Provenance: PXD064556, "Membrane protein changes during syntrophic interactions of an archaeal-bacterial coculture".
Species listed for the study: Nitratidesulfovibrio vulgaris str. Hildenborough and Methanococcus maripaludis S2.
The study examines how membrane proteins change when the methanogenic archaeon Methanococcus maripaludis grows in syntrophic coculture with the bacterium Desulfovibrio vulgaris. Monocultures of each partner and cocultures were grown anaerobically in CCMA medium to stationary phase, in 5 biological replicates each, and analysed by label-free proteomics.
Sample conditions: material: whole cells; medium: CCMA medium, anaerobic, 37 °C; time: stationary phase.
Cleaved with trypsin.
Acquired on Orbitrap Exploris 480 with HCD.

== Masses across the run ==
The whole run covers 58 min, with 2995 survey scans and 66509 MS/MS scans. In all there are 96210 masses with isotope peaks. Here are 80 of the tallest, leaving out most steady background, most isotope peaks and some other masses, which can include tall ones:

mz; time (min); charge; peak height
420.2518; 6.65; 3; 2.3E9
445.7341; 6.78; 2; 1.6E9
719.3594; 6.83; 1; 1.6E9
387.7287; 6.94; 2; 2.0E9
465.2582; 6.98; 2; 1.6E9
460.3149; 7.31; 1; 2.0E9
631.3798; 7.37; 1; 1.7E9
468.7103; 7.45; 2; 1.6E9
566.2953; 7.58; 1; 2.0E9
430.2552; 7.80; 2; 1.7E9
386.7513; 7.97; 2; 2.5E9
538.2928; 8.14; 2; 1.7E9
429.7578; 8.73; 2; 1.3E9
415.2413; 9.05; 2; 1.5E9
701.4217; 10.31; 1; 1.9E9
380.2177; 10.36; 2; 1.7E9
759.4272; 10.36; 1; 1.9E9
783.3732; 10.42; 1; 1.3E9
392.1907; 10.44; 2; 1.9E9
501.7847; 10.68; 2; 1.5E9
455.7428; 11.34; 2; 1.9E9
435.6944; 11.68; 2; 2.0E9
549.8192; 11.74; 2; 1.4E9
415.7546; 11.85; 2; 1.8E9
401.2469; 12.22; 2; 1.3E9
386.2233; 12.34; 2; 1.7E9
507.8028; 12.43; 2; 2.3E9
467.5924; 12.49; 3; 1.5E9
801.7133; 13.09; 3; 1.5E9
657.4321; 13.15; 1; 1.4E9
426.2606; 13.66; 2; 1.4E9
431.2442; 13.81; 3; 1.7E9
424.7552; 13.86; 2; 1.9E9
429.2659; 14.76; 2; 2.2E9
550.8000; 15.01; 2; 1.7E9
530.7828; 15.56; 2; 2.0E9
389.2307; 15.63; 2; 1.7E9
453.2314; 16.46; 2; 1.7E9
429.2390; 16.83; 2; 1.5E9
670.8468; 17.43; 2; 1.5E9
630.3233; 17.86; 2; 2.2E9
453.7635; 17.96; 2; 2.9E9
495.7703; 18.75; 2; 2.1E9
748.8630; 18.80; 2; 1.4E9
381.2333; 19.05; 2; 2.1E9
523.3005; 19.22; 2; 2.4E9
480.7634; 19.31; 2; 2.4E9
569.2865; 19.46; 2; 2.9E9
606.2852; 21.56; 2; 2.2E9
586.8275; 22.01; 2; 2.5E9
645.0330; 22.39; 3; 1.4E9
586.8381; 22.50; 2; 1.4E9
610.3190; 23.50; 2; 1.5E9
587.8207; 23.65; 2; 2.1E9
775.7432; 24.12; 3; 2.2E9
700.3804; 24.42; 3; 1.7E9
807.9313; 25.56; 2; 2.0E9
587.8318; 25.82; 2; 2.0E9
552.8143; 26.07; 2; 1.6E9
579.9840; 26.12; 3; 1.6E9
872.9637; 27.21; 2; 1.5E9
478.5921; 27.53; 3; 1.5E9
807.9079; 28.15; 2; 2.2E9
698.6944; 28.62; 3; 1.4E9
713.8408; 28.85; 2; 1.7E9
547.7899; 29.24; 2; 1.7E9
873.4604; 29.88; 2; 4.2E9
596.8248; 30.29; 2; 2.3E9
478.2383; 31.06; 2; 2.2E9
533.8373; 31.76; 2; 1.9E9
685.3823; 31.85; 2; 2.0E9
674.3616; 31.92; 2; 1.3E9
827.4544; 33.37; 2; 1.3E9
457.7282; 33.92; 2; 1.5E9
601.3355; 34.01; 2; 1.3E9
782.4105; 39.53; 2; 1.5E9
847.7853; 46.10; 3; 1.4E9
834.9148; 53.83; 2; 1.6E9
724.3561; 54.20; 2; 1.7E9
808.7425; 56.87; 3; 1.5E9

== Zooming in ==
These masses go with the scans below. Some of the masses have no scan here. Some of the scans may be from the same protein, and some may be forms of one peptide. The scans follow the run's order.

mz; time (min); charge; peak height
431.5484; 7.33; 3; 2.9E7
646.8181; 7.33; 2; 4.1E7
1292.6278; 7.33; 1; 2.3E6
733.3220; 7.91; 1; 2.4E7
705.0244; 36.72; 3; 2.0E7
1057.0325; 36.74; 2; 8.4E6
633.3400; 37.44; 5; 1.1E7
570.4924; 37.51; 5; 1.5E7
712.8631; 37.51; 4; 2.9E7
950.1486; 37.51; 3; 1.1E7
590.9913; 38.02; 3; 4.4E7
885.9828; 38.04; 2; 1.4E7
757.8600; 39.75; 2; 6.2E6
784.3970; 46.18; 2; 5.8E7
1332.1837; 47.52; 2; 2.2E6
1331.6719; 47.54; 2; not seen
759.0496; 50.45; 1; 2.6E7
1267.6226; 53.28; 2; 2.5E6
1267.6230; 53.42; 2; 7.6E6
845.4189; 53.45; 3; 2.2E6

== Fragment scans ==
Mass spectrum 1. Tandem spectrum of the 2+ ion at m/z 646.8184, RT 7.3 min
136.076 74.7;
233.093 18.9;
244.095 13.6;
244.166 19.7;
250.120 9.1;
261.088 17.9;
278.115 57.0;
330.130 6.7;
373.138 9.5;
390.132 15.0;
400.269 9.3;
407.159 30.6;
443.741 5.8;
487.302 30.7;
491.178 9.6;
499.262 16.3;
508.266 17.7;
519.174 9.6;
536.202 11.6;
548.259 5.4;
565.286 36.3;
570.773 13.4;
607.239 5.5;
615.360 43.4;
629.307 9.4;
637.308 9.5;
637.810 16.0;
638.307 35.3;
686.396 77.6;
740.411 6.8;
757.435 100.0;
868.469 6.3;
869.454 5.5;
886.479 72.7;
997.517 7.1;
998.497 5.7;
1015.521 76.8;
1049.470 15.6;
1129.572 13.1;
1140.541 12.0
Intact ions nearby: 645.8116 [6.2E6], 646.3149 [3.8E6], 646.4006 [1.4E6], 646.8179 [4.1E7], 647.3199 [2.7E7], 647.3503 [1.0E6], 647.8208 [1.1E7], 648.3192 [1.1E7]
What each peak is: 244.17 y2 +PK, 400.27 y3 +R, 487.30 y4 +S, 615.36 y5 +Q, 686.40 y6 +A, 757.44 y7 +A, 886.48 y8 +E, 443.74 y8^2, 1015.52 y9 +E, 508.27 y9^2, 1129.57 y10 +N, 565.29 y10^2, 278.12 b2 +YN, 407.16 b3 +E, 536.20 b4 +E, 607.24 b5 +A, 1049.47 b9, 740.41 y7-NH3, 868.47 y8-H2O, 869.45 y8-NH3, 997.52 y9-H2O, 998.50 y9-NH3, 499.26 y9-H2O^2, 261.09 b2-NH3, 390.13 b3-NH3, 519.17 b4-NH3, 250.12 a2, 637.81 prec-H2O^2, 638.31 prec-NH3^2, 244.10 internal NE, 330.13 internal EEA, 373.14 internal NEE, 136.08 imm(Y)
Best candidate: YNEEAAQSRPK - very strong
From: TPR domain protein (DVU_3272, Q726A1, Nitratidesulfovibrio vulgaris)

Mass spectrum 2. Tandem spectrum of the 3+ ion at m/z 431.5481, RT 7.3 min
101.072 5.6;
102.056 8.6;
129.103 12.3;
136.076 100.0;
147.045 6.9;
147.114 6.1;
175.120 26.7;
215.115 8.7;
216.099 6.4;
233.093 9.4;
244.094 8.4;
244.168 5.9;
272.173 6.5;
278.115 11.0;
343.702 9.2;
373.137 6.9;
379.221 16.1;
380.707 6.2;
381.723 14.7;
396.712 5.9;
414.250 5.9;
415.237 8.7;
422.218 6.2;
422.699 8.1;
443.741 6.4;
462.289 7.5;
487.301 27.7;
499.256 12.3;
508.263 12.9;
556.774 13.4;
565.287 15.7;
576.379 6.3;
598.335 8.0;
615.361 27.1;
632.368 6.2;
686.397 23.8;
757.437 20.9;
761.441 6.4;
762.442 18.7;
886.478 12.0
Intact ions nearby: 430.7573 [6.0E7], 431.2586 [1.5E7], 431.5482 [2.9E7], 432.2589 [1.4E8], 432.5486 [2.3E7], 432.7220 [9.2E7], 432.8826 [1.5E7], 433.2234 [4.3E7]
The same neutral mass as scan 1, at another charge and at about the same time. The peaks in common include scan 1's y4, y5, y6, y7, y8, y8^2, y9^2 and y10^2.
What each peak is: 147.11 y1 +K, 244.17 y2 +P, 487.30 y4 +SR, 615.36 y5 +Q, 686.40 y6 +A, 343.70 y6^2, 757.44 y7 +A, 379.22 y7^2, 886.48 y8 +E, 443.74 y8^2, 508.26 y9^2 +E, 565.29 y10^2 +N, 278.12 b2 +YN, 129.10 y1-H2O, 598.34 y5-NH3, 499.26 y9-H2O^2, 556.77 y10-NH3^2, 216.10 internal QS, 244.09 internal NE, 373.14 internal NEE, 101.07 imm(Q), 102.06 imm(E), 136.08 imm(Y)
Best candidate: YNEEAAQSRPK - very strong
From: TPR domain protein (DVU_3272, Q726A1, Nitratidesulfovibrio vulgaris)

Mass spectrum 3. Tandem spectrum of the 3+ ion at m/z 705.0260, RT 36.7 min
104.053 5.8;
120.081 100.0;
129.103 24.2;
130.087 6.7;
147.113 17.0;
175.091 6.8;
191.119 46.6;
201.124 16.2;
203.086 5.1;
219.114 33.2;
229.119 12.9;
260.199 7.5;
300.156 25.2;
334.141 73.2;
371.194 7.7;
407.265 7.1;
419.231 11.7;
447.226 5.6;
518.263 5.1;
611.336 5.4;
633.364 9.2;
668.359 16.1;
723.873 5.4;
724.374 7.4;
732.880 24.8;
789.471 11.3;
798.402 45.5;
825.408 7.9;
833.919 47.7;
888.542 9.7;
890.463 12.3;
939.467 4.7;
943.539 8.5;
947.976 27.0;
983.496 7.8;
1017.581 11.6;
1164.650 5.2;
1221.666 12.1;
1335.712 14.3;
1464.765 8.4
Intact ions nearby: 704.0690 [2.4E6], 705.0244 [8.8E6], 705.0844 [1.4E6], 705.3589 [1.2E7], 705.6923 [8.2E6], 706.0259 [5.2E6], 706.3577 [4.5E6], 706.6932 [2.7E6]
What each peak is: 147.11 y1 +K, 260.20 y2 +L, 407.27 y3 +F, 633.36 y5 +PE, 789.47 y6 +R, 888.54 y7 +V, 1017.58 y8 +E, 1164.65 y9 +F, 1221.67 y10 +G, 611.34 y10^2, 1335.71 y11 +N, 668.36 y11^2, 1464.77 y12 +E, 732.88 y12^2, 798.40 y13^2 +M, 833.92 y14^2 +A, 890.46 y15^2 +L, 947.98 y16^2 +D, 983.50 y17^2 +A, 219.11 b2 +FA, 334.14 b3 +D, 447.23 b4 +L, 518.26 b5 +A, 129.10 y1-H2O, 130.09 y1-NH3, 723.87 y12-H2O^2, 724.37 y12-NH3^2, 825.41 y14-NH3^2, 939.47 y16-NH3^2, 191.12 a2, 419.23 a4, 175.09 internal AM-CO, 201.12 internal DL-CO, 203.09 internal AM, 229.12 internal DL, 300.16 internal ADL, 371.19 internal ADLA, 104.05 imm(M), 120.08 imm(F)
Best candidate: FADLAMENGFEVRPEFLK - very strong
From: TPR domain protein (DVU_3272, Q726A1, Nitratidesulfovibrio vulgaris)

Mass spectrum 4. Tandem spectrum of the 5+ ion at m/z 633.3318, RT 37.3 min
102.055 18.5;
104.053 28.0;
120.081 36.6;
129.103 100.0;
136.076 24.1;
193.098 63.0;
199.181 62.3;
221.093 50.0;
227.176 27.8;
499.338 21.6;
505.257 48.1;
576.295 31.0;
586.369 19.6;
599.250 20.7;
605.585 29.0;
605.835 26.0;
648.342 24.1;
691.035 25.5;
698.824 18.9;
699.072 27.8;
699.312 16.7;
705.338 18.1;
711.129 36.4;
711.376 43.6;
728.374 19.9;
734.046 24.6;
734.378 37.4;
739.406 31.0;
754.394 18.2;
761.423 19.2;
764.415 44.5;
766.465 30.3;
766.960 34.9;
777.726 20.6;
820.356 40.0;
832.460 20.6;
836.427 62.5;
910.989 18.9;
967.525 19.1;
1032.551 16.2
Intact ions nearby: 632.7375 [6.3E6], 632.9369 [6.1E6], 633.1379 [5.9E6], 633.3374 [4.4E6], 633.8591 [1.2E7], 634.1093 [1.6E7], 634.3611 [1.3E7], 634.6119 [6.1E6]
What each peak is: 754.39 y6, 691.04 y17^3, 734.05 y18^3 +E, 777.73 y19^3 +M, 648.34 b6, 761.42 b7 +L, 832.46 b8 +A, 102.06 imm(E), 104.05 imm(M), 120.08 imm(F), 734.38 y18^3 isotope
Best candidate: SVKFADLAMENGFEVRPEFLKELEAHR - weak
From: TPR domain protein (DVU_3272, Q726A1, Nitratidesulfovibrio vulgaris), if the peptide is right

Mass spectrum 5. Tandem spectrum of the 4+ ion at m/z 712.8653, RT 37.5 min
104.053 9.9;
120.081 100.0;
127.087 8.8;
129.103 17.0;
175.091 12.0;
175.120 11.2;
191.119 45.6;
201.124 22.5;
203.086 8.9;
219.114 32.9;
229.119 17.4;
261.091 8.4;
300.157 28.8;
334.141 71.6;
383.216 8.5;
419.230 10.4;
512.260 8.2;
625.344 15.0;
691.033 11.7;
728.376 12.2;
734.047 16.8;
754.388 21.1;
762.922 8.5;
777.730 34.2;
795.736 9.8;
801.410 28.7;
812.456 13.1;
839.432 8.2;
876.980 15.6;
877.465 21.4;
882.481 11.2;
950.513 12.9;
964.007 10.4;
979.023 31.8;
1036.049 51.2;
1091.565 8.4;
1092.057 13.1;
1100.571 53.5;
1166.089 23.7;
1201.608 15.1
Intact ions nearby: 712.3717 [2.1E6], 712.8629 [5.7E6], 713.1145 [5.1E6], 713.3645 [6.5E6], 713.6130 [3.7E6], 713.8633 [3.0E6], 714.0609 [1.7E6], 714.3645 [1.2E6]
Against scan 3, this peptide measures about 735.38 Da heavier. Shared peaks include that scan's b2 and b3. Shifted by that mass, divided by the ion's charge: scan 3's y1 to 882.48 (y7 here), y10^2 to 979.02 (y16^2 here), y11^2 to 1036.05 (y17^2 here), y12^2 to 1100.57 (y18^2 here), y13^2 to 1166.09 (y19^2 here).
What each peak is: 175.12 y1 +R, 383.22 y3 +AH, 512.26 y4 +E, 625.34 y5 +L, 754.39 y6 +E, 882.48 y7 +K, 762.92 y12^2, 812.46 y13^2 +V, 876.98 y14^2 +E, 950.51 y15^2 +F, 979.02 y16^2 +G, 1036.05 y17^2 +N, 691.03 y17^3, 1100.57 y18^2 +E, 734.05 y18^3, 1166.09 y19^2 +M, 777.73 y19^3, 1201.61 y20^2 +A, 801.41 y20^3, 219.11 b2 +FA, 334.14 b3 +D, 1091.57 y18-H2O^2, 1092.06 y18-NH3^2, 191.12 a2, 175.09 internal AM-CO, 201.12 internal DL-CO, 203.09 internal AM, 229.12 internal DL, 261.09 internal ME, 300.16 internal ADL, 104.05 imm(M), 120.08 imm(F)
Best candidate: FADLAMENGFEVRPEFLKELEAHR - very strong
From: TPR domain protein (DVU_3272, Q726A1, Nitratidesulfovibrio vulgaris)

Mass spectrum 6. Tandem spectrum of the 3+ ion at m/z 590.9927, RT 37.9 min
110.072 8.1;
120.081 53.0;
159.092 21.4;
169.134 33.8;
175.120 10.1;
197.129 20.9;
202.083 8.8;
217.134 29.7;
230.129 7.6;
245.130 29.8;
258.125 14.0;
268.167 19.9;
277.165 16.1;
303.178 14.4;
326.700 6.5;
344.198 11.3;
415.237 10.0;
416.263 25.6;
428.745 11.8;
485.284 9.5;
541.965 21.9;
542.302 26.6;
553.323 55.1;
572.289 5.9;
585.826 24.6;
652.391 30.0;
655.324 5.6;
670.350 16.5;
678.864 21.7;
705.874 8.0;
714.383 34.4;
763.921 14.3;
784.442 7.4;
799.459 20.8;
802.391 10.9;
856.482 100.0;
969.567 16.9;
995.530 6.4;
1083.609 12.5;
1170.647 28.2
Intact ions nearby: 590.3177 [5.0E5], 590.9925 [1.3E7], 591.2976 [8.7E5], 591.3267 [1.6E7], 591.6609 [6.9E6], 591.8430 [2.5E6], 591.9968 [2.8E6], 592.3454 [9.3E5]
What each peak is: 175.12 y1 +R, 303.18 y2 +Q, 416.26 y3 +L, 553.32 y4 +H, 277.17 y4^2, 652.39 y5 +V, 326.70 y5^2, 799.46 y6 +F, 856.48 y7 +G, 428.75 y7^2, 969.57 y8 +I, 485.28 y8^2, 1083.61 y9 +N, 1170.65 y10 +S, 585.83 y10^2, 678.86 y11^2 +W, 714.38 y12^2 +A, 763.92 y13^2 +V, 541.97 y14^3 +P, 245.13 b2 +FP, 344.20 b3 +V, 415.24 b4 +A, 802.39 b7 +WSN, 670.35 y11-NH3^2, 705.87 y12-NH3^2, 217.13 a2, 169.13 internal PV-CO, 197.13 internal PV, 202.08 internal SN, 230.13 internal AW-CO, 258.13 internal AW, 268.17 internal PVA, 655.32 internal PVAWSN, 110.07 imm(H), 120.08 imm(F), 159.09 imm(W), 542.30 y14^3 isotope
Best candidate: FPVAWSNIGFVHLQR - very strong
From: TPR domain protein (DVU_3272, Q726A1, Nitratidesulfovibrio vulgaris)

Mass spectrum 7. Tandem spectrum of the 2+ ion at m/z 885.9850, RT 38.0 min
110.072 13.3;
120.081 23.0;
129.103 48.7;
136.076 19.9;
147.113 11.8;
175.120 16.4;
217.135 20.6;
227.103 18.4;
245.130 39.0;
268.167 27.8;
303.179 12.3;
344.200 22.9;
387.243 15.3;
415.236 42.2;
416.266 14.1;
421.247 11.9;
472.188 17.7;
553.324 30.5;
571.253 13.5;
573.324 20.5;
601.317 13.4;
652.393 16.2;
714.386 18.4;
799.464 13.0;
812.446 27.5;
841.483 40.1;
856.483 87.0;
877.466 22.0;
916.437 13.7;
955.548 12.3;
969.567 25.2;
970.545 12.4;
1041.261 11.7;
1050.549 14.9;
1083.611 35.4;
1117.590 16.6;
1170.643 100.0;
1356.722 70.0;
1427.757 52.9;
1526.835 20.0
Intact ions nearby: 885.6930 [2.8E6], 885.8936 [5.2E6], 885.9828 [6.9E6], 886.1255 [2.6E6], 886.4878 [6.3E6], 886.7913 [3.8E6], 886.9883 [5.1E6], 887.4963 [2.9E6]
Same neutral mass as scan 6, in a different charge state and at about the same time. Shared peaks include that scan's y4, y5, y6, y7, y8, y9, y10 and y12^2.
What each peak is: 175.12 y1 +R, 303.18 y2 +Q, 416.27 y3 +L, 553.32 y4 +H, 652.39 y5 +V, 799.46 y6 +F, 856.48 y7 +G, 969.57 y8 +I, 1083.61 y9 +N, 1170.64 y10 +S, 1356.72 y11 +W, 1427.76 y12 +A, 714.39 y12^2, 1526.84 y13 +V, 812.45 y14^2 +P, 245.13 b2 +FP, 344.20 b3 +V, 415.24 b4 +A, 601.32 b5 +W, 217.14 a2, 387.24 a4, 573.32 a5, 877.47 prec-NH3^2, 268.17 internal PVA, 110.07 imm(H), 120.08 imm(F)
Best candidate: FPVAWSNIGFVHLQR - very strong
From: TPR domain protein (DVU_3272, Q726A1, Nitratidesulfovibrio vulgaris)

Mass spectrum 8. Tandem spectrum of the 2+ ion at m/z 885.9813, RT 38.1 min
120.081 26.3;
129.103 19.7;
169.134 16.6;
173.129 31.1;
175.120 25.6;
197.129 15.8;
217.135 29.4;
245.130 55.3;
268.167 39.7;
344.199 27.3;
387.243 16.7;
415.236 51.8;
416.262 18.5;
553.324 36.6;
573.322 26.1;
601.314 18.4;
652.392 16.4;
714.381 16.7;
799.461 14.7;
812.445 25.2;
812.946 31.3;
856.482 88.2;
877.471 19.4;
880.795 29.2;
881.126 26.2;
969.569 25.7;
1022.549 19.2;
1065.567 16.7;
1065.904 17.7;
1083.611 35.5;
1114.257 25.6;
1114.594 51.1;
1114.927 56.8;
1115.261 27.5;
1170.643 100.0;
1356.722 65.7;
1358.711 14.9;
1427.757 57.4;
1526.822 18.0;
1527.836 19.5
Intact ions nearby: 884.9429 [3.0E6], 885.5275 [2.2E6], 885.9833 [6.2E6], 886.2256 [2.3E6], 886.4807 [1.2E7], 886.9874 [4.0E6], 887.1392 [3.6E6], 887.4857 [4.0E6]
Same precursor as scan 7 and at about the same time. Shared peaks include scan 7's y8, y9, y10, y11, y12, y12^2, y13 and y14^2.
What each peak is: 175.12 y1 +R, 416.26 y3 +LQ, 553.32 y4 +H, 652.39 y5 +V, 799.46 y6 +F, 856.48 y7 +G, 969.57 y8 +I, 1083.61 y9 +N, 1170.64 y10 +S, 1356.72 y11 +W, 1427.76 y12 +A, 714.38 y12^2, 1526.82 y13 +V, 812.45 y14^2 +P, 245.13 b2 +FP, 344.20 b3 +V, 415.24 b4 +A, 601.31 b5 +W, 217.14 a2, 387.24 a4, 573.32 a5, 877.47 prec-NH3^2, 169.13 internal PV-CO, 197.13 internal PV, 268.17 internal PVA, 120.08 imm(F), 812.95 y14^2 isotope, 1527.84 y13 isotope
Best candidate: FPVAWSNIGFVHLQR - very strong
From: TPR domain protein (DVU_3272, Q726A1, Nitratidesulfovibrio vulgaris)

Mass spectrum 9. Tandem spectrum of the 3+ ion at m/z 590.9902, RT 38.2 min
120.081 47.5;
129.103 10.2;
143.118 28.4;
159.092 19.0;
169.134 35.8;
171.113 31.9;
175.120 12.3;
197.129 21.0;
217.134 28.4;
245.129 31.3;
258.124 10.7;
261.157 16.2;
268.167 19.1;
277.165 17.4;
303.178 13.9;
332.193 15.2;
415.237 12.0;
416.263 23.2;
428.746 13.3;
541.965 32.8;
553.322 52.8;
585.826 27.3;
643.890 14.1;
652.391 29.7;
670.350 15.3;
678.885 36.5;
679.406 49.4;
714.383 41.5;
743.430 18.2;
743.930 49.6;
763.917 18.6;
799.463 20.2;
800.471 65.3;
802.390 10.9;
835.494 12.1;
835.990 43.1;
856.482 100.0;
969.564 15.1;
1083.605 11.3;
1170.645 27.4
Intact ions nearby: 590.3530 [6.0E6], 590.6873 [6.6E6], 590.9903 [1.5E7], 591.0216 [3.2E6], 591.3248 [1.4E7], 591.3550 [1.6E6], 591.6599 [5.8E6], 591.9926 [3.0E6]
The same neutral mass as scan 8, at another charge and at about the same time. Shared peaks include that scan's y4, y5, y6, y7, y8, y9, y10 and y12^2.
What each peak is: 175.12 y1 +R, 303.18 y2 +Q, 416.26 y3 +L, 553.32 y4 +H, 277.17 y4^2, 652.39 y5 +V, 799.46 y6 +F, 856.48 y7 +G, 428.75 y7^2, 969.56 y8 +I, 1083.61 y9 +N, 1170.65 y10 +S, 585.83 y10^2, 714.38 y12^2 +AW, 763.92 y13^2 +V, 541.97 y14^3 +P, 245.13 b2 +FP, 415.24 b4 +VA, 802.39 b7 +WSN, 670.35 y11-NH3^2, 217.13 a2, 143.12 internal VA-CO, 169.13 internal PV-CO, 171.11 internal VA, 197.13 internal PV, 258.12 internal AW, 268.17 internal PVA, 120.08 imm(F), 159.09 imm(W)
Best candidate: FPVAWSNIGFVHLQR - very strong
From: TPR domain protein (DVU_3272, Q726A1, Nitratidesulfovibrio vulgaris)

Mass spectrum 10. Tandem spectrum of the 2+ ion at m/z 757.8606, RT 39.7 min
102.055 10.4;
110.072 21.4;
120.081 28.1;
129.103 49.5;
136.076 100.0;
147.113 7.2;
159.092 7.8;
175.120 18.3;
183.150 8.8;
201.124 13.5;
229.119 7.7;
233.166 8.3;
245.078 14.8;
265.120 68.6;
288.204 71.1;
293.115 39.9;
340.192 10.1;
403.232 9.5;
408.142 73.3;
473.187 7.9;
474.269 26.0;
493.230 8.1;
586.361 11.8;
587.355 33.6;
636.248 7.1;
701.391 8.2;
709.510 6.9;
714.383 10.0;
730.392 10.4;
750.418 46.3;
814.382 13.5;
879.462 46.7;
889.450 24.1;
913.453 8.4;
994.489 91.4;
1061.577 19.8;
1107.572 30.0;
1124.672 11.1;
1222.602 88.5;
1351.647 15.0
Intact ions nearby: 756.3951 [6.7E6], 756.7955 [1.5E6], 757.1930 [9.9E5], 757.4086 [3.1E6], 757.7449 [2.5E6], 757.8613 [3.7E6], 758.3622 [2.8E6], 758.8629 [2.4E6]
What each peak is: 175.12 y1 +R, 288.20 y2 +L, 403.23 y3 +D, 474.27 y4 +A, 587.36 y5 +I, 750.42 y6 +Y, 879.46 y7 +E, 994.49 y8 +D, 1107.57 y9 +L, 1222.60 y10 +D, 1351.65 y11 +E, 293.12 b2 +YE, 408.14 b3 +D, 636.25 b5 +LD, 265.12 a2, 201.12 internal DL-CO, 229.12 internal DL, 245.08 internal ED, 473.19 internal EDLD, 102.06 imm(E), 136.08 imm(Y)
Best candidate: YEDLDEYIADLR - very strong
From: TPR domain protein (DVU_3272, Q726A1, Nitratidesulfovibrio vulgaris)

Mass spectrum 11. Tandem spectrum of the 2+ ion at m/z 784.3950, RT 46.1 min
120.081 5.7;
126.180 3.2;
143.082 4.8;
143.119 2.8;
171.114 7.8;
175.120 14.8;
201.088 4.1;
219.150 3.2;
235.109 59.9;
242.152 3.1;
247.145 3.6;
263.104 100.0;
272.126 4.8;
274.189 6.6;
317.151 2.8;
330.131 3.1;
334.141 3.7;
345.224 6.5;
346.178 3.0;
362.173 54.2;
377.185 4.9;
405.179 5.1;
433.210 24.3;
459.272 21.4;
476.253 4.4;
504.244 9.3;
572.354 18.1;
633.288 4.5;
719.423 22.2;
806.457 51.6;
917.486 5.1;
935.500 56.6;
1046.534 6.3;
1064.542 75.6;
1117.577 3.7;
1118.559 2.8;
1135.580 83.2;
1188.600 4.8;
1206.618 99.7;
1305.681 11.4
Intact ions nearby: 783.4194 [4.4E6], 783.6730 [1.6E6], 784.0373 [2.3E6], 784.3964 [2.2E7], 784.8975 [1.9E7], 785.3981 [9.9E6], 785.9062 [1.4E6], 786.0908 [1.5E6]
What each peak is: 175.12 y1 +R, 274.19 y2 +V, 345.22 y3 +A, 459.27 y4 +N, 572.35 y5 +L, 719.42 y6 +F, 806.46 y7 +S, 935.50 y8 +E, 1064.54 y9 +E, 1135.58 y10 +A, 1206.62 y11 +A, 1305.68 y12 +V, 263.10 b2 +DF, 362.17 b3 +V, 433.21 b4 +A, 504.24 b5 +A, 633.29 b6 +E, 917.49 y8-H2O, 1046.53 y9-H2O, 1117.58 y10-H2O, 1118.56 y10-NH3, 1188.60 y11-H2O, 235.11 a2, 476.25 a5, 143.08 internal AA, 143.12 internal VA-CO, 171.11 internal VA, 201.09 internal AE, 219.15 internal FV-CO, 242.15 internal VAA, 247.15 internal FV, 272.13 internal AAE, 330.13 internal AEE, 120.08 imm(F)
Best candidate: DFVAAEESFLNAVR - very strong
From: TPR domain protein (DVU_3272, Q726A1, Nitratidesulfovibrio vulgaris)

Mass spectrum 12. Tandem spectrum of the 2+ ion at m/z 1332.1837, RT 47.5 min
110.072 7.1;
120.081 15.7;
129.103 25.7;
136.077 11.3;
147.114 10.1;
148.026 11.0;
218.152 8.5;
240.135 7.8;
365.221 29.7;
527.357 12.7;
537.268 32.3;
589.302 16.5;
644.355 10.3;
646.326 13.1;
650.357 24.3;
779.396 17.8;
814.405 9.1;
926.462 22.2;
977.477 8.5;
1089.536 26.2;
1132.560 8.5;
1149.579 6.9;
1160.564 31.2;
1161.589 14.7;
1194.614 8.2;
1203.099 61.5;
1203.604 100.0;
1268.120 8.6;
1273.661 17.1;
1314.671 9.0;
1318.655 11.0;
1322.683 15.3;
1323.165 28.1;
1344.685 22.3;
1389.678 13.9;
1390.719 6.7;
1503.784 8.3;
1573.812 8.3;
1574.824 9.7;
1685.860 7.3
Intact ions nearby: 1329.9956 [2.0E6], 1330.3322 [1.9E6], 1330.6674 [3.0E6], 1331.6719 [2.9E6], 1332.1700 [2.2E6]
What each peak is: 147.11 y1 +K, 218.15 y2 +A, 365.22 y3 +F, 537.27 y5 +GD, 650.36 y6 +L, 779.40 y7 +E, 926.46 y8 +F, 1089.54 y9 +Y, 1160.56 y10 +A, 1273.66 y11 +L, 1344.69 y12 +A, 1685.86 y15 +NNL, 1203.10 y22^2, 589.30 b5, 646.33 b6 +G, 814.41 b8 +PA, 977.48 b9 +Y, 1318.66 b12 +NNL, 1389.68 b13 +A, 1573.81 b15 +LA, 1149.58 b21^2, 129.10 y1-H2O, 240.14 b2-H2O, 1322.68 prec-H2O^2, 1323.17 prec-NH3^2, 120.08 imm(F), 136.08 imm(Y), 1203.60 y22^2 isotope, 1574.82 b15 isotope
Best candidate: KEPSFGPAYNNLALAYFELGDFAK selected as M+1 - very strong
From: TPR domain protein (DVU_3272, Q726A1, Nitratidesulfovibrio vulgaris)

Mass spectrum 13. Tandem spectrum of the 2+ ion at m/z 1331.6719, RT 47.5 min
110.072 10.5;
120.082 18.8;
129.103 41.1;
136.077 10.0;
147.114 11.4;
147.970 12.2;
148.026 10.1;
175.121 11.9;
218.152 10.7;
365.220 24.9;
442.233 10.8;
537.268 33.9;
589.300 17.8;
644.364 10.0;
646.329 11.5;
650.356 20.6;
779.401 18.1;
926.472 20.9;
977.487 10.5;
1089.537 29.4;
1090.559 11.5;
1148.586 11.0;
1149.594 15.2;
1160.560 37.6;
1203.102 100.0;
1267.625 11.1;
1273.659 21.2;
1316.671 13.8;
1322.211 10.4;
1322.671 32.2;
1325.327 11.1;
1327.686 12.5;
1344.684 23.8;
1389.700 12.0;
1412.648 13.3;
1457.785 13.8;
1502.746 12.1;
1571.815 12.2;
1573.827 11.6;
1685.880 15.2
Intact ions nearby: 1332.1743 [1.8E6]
What each peak is: 147.11 y1 +K, 218.15 y2 +A, 365.22 y3 +F, 537.27 y5 +GD, 650.36 y6 +L, 779.40 y7 +E, 926.47 y8 +F, 1089.54 y9 +Y, 1160.56 y10 +A, 1273.66 y11 +L, 1344.68 y12 +A, 1457.79 y13 +L, 1571.82 y14 +N, 1685.88 y15 +N, 1203.10 y22^2, 1267.63 y23^2 +E, 442.23 b4, 589.30 b5 +F, 646.33 b6 +G, 977.49 b9 +PAY, 1389.70 b13, 1502.75 b14 +L, 1573.83 b15 +A, 129.10 y1-H2O, 1327.69 y12-NH3, 1322.67 prec-H2O^2, 120.08 imm(F), 136.08 imm(Y)
Best candidate: KEPSFGPAYNNLALAYFELGDFAK - very strong
From: TPR domain protein (DVU_3272, Q726A1, Nitratidesulfovibrio vulgaris)

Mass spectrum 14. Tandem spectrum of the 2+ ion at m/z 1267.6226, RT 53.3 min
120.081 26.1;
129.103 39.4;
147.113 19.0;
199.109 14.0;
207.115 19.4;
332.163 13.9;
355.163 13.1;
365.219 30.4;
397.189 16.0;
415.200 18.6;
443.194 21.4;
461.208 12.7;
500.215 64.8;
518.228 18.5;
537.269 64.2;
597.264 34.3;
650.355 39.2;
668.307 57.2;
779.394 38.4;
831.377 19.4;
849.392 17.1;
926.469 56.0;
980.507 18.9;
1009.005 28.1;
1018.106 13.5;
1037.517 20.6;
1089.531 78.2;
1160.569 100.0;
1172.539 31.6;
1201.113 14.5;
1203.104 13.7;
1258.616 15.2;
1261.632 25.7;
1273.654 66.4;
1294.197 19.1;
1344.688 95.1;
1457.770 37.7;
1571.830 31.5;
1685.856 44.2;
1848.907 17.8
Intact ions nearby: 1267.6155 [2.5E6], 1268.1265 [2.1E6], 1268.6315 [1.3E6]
Compared with scan 13, this peptide measures about 128.10 Da lighter. The peaks in common include that scan's y9, y10, y11, y12, y13, y14, y15 and y22^2. Moved by the same mass: scan 13's b5 to 461.21 (b4 here), b6 to 518.23 (b5 here), b9 to 849.39 (b8 here).
What each peak is: 147.11 y1 +K, 365.22 y3 +FA, 537.27 y5 +GD, 650.36 y6 +L, 779.39 y7 +E, 926.47 y8 +F, 1089.53 y9 +Y, 1160.57 y10 +A, 1273.65 y11 +L, 1344.69 y12 +A, 1457.77 y13 +L, 1571.83 y14 +N, 1685.86 y15 +N, 1848.91 y16 +Y, 1009.01 y18^2 +PA, 1037.52 y19^2 +G, 1203.10 y22^2 +PSF, 461.21 b4, 518.23 b5 +G, 849.39 b8 +PAY, 129.10 y1-H2O, 443.19 b4-H2O, 500.22 b5-H2O, 597.26 b6-H2O, 668.31 b7-H2O, 831.38 b8-H2O, 1172.54 b11-H2O, 199.11 a2, 1258.62 prec-H2O^2, 332.16 internal PSF, 120.08 imm(F)
Best candidate: EPSFGPAYNNLALAYFELGDFAK - very strong
From: TPR domain protein (DVU_3272, Q726A1, Nitratidesulfovibrio vulgaris)

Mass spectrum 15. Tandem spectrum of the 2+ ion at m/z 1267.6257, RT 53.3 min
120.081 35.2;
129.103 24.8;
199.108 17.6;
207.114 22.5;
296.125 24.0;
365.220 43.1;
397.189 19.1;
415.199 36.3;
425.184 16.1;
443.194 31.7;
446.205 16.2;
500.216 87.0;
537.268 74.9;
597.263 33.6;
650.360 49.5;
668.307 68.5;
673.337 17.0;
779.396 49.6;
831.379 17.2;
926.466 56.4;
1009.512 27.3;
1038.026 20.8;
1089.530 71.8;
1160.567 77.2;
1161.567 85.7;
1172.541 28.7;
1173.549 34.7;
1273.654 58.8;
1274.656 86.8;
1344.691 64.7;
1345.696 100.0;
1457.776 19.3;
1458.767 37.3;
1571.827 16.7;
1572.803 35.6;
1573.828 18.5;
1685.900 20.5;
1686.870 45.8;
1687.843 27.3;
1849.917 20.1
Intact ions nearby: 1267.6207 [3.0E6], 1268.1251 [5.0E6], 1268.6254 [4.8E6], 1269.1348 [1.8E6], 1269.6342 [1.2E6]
Same precursor as scan 14 and at about the same time. The peaks in common include that scan's y7, y8, y9, y10, y11, y12, y13 and y14.
What each peak is: 365.22 y3 +FAK, 537.27 y5 +GD, 650.36 y6 +L, 779.40 y7 +E, 926.47 y8 +F, 1089.53 y9 +Y, 1160.57 y10 +A, 1273.65 y11 +L, 1344.69 y12 +A, 1457.78 y13 +L, 1571.83 y14 +N, 129.10 y1-H2O, 296.13 b3-H2O, 443.19 b4-H2O, 500.22 b5-H2O, 668.31 b7-H2O, 831.38 b8-H2O, 1172.54 b11-H2O, 199.11 a2, 446.21 internal PAYN, 673.34 internal PAYNNL, 120.08 imm(F), 1161.57 y10 isotope, 1173.55 b11-H2O isotope, 1274.66 y11 isotope, 1345.70 y12 isotope
Best candidate: EPSFGPAYNNLALAYFELGDFAK - very strong
From: TPR domain protein (DVU_3272, Q726A1, Nitratidesulfovibrio vulgaris)

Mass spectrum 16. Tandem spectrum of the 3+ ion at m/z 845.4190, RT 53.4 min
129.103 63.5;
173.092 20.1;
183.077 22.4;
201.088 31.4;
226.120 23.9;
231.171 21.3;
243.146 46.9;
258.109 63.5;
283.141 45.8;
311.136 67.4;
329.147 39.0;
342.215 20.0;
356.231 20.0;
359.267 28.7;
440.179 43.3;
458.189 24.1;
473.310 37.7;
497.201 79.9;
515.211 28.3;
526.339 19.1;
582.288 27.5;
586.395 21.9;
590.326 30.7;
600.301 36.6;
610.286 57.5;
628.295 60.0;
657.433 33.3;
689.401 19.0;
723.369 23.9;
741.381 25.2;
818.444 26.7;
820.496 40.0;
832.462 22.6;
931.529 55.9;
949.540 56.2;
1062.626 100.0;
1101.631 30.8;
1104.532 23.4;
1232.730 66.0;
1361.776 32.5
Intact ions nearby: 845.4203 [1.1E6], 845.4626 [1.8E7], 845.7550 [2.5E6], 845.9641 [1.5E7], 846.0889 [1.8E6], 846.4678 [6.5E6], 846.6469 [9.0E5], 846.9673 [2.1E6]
What each peak is: 129.10 y1-H2O
Best candidate: EPSFGPAYNNLALAYFELGDFAK - weak
From: TPR domain protein (DVU_3272, Q726A1, Nitratidesulfovibrio vulgaris), if the peptide is right
Apparently also in the isolation window: EAGAEGIIEYALNKVI, 2+, precursor 845.47. Ions: 201.09 b2, 231.17 y2, 258.11 b3, 329.15 b4, 359.27 y3, 458.19 b5, 473.31 y4, 515.21 b6, 586.40 y5, 628.30 b7, 657.43 y6, 741.38 b8, 820.50 y7, 949.54 y8, 1062.63 y9, 1232.73 y11, 1361.78 y12

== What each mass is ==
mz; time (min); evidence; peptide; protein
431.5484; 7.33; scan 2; YNEEAAQSRPK; TPR domain protein (Q726A1)
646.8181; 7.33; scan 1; YNEEAAQSRPK; TPR domain protein (Q726A1)
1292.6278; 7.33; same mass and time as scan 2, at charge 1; YNEEAAQSRPK; TPR domain protein (Q726A1)
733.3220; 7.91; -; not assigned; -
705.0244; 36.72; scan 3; FADLAMENGFEVRPEFLK; TPR domain protein (Q726A1)
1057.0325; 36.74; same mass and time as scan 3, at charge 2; FADLAMENGFEVRPEFLK; TPR domain protein (Q726A1)
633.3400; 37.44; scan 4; SVKFADLAMENGFEVRPEFLKELEAHR (uncertain); TPR domain protein (Q726A1), if the peptide is right
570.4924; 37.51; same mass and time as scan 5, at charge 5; FADLAMENGFEVRPEFLKELEAHR; TPR domain protein (Q726A1)
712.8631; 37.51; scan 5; FADLAMENGFEVRPEFLKELEAHR; TPR domain protein (Q726A1)
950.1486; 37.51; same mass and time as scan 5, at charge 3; FADLAMENGFEVRPEFLKELEAHR; TPR domain protein (Q726A1)
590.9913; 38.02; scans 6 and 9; FPVAWSNIGFVHLQR; TPR domain protein (Q726A1)
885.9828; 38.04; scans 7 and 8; FPVAWSNIGFVHLQR; TPR domain protein (Q726A1)
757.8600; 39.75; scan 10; YEDLDEYIADLR; TPR domain protein (Q726A1)
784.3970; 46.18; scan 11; DFVAAEESFLNAVR; TPR domain protein (Q726A1)
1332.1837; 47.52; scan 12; KEPSFGPAYNNLALAYFELGDFAK selected as M+1; TPR domain protein (Q726A1)
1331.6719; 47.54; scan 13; KEPSFGPAYNNLALAYFELGDFAK; TPR domain protein (Q726A1)
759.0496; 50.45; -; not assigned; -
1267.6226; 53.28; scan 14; EPSFGPAYNNLALAYFELGDFAK; TPR domain protein (Q726A1)
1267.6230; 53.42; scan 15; EPSFGPAYNNLALAYFELGDFAK; TPR domain protein (Q726A1)
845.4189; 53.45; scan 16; EPSFGPAYNNLALAYFELGDFAK (only a guess); TPR domain protein (Q726A1), if the peptide is right

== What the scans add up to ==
- Scans 1, 2, 3, 5, 6, 7, 8, 9, 10, 11, 12, 13, 14 and 15: 8 peptides of TPR domain protein (DVU_3272, Q726A1, Nitratidesulfovibrio vulgaris). These scans cover residues 5-16, 41-54, 82-107, 157-180 and 184-207 of its 207 residues. Scans 4 and 16 may belong here too.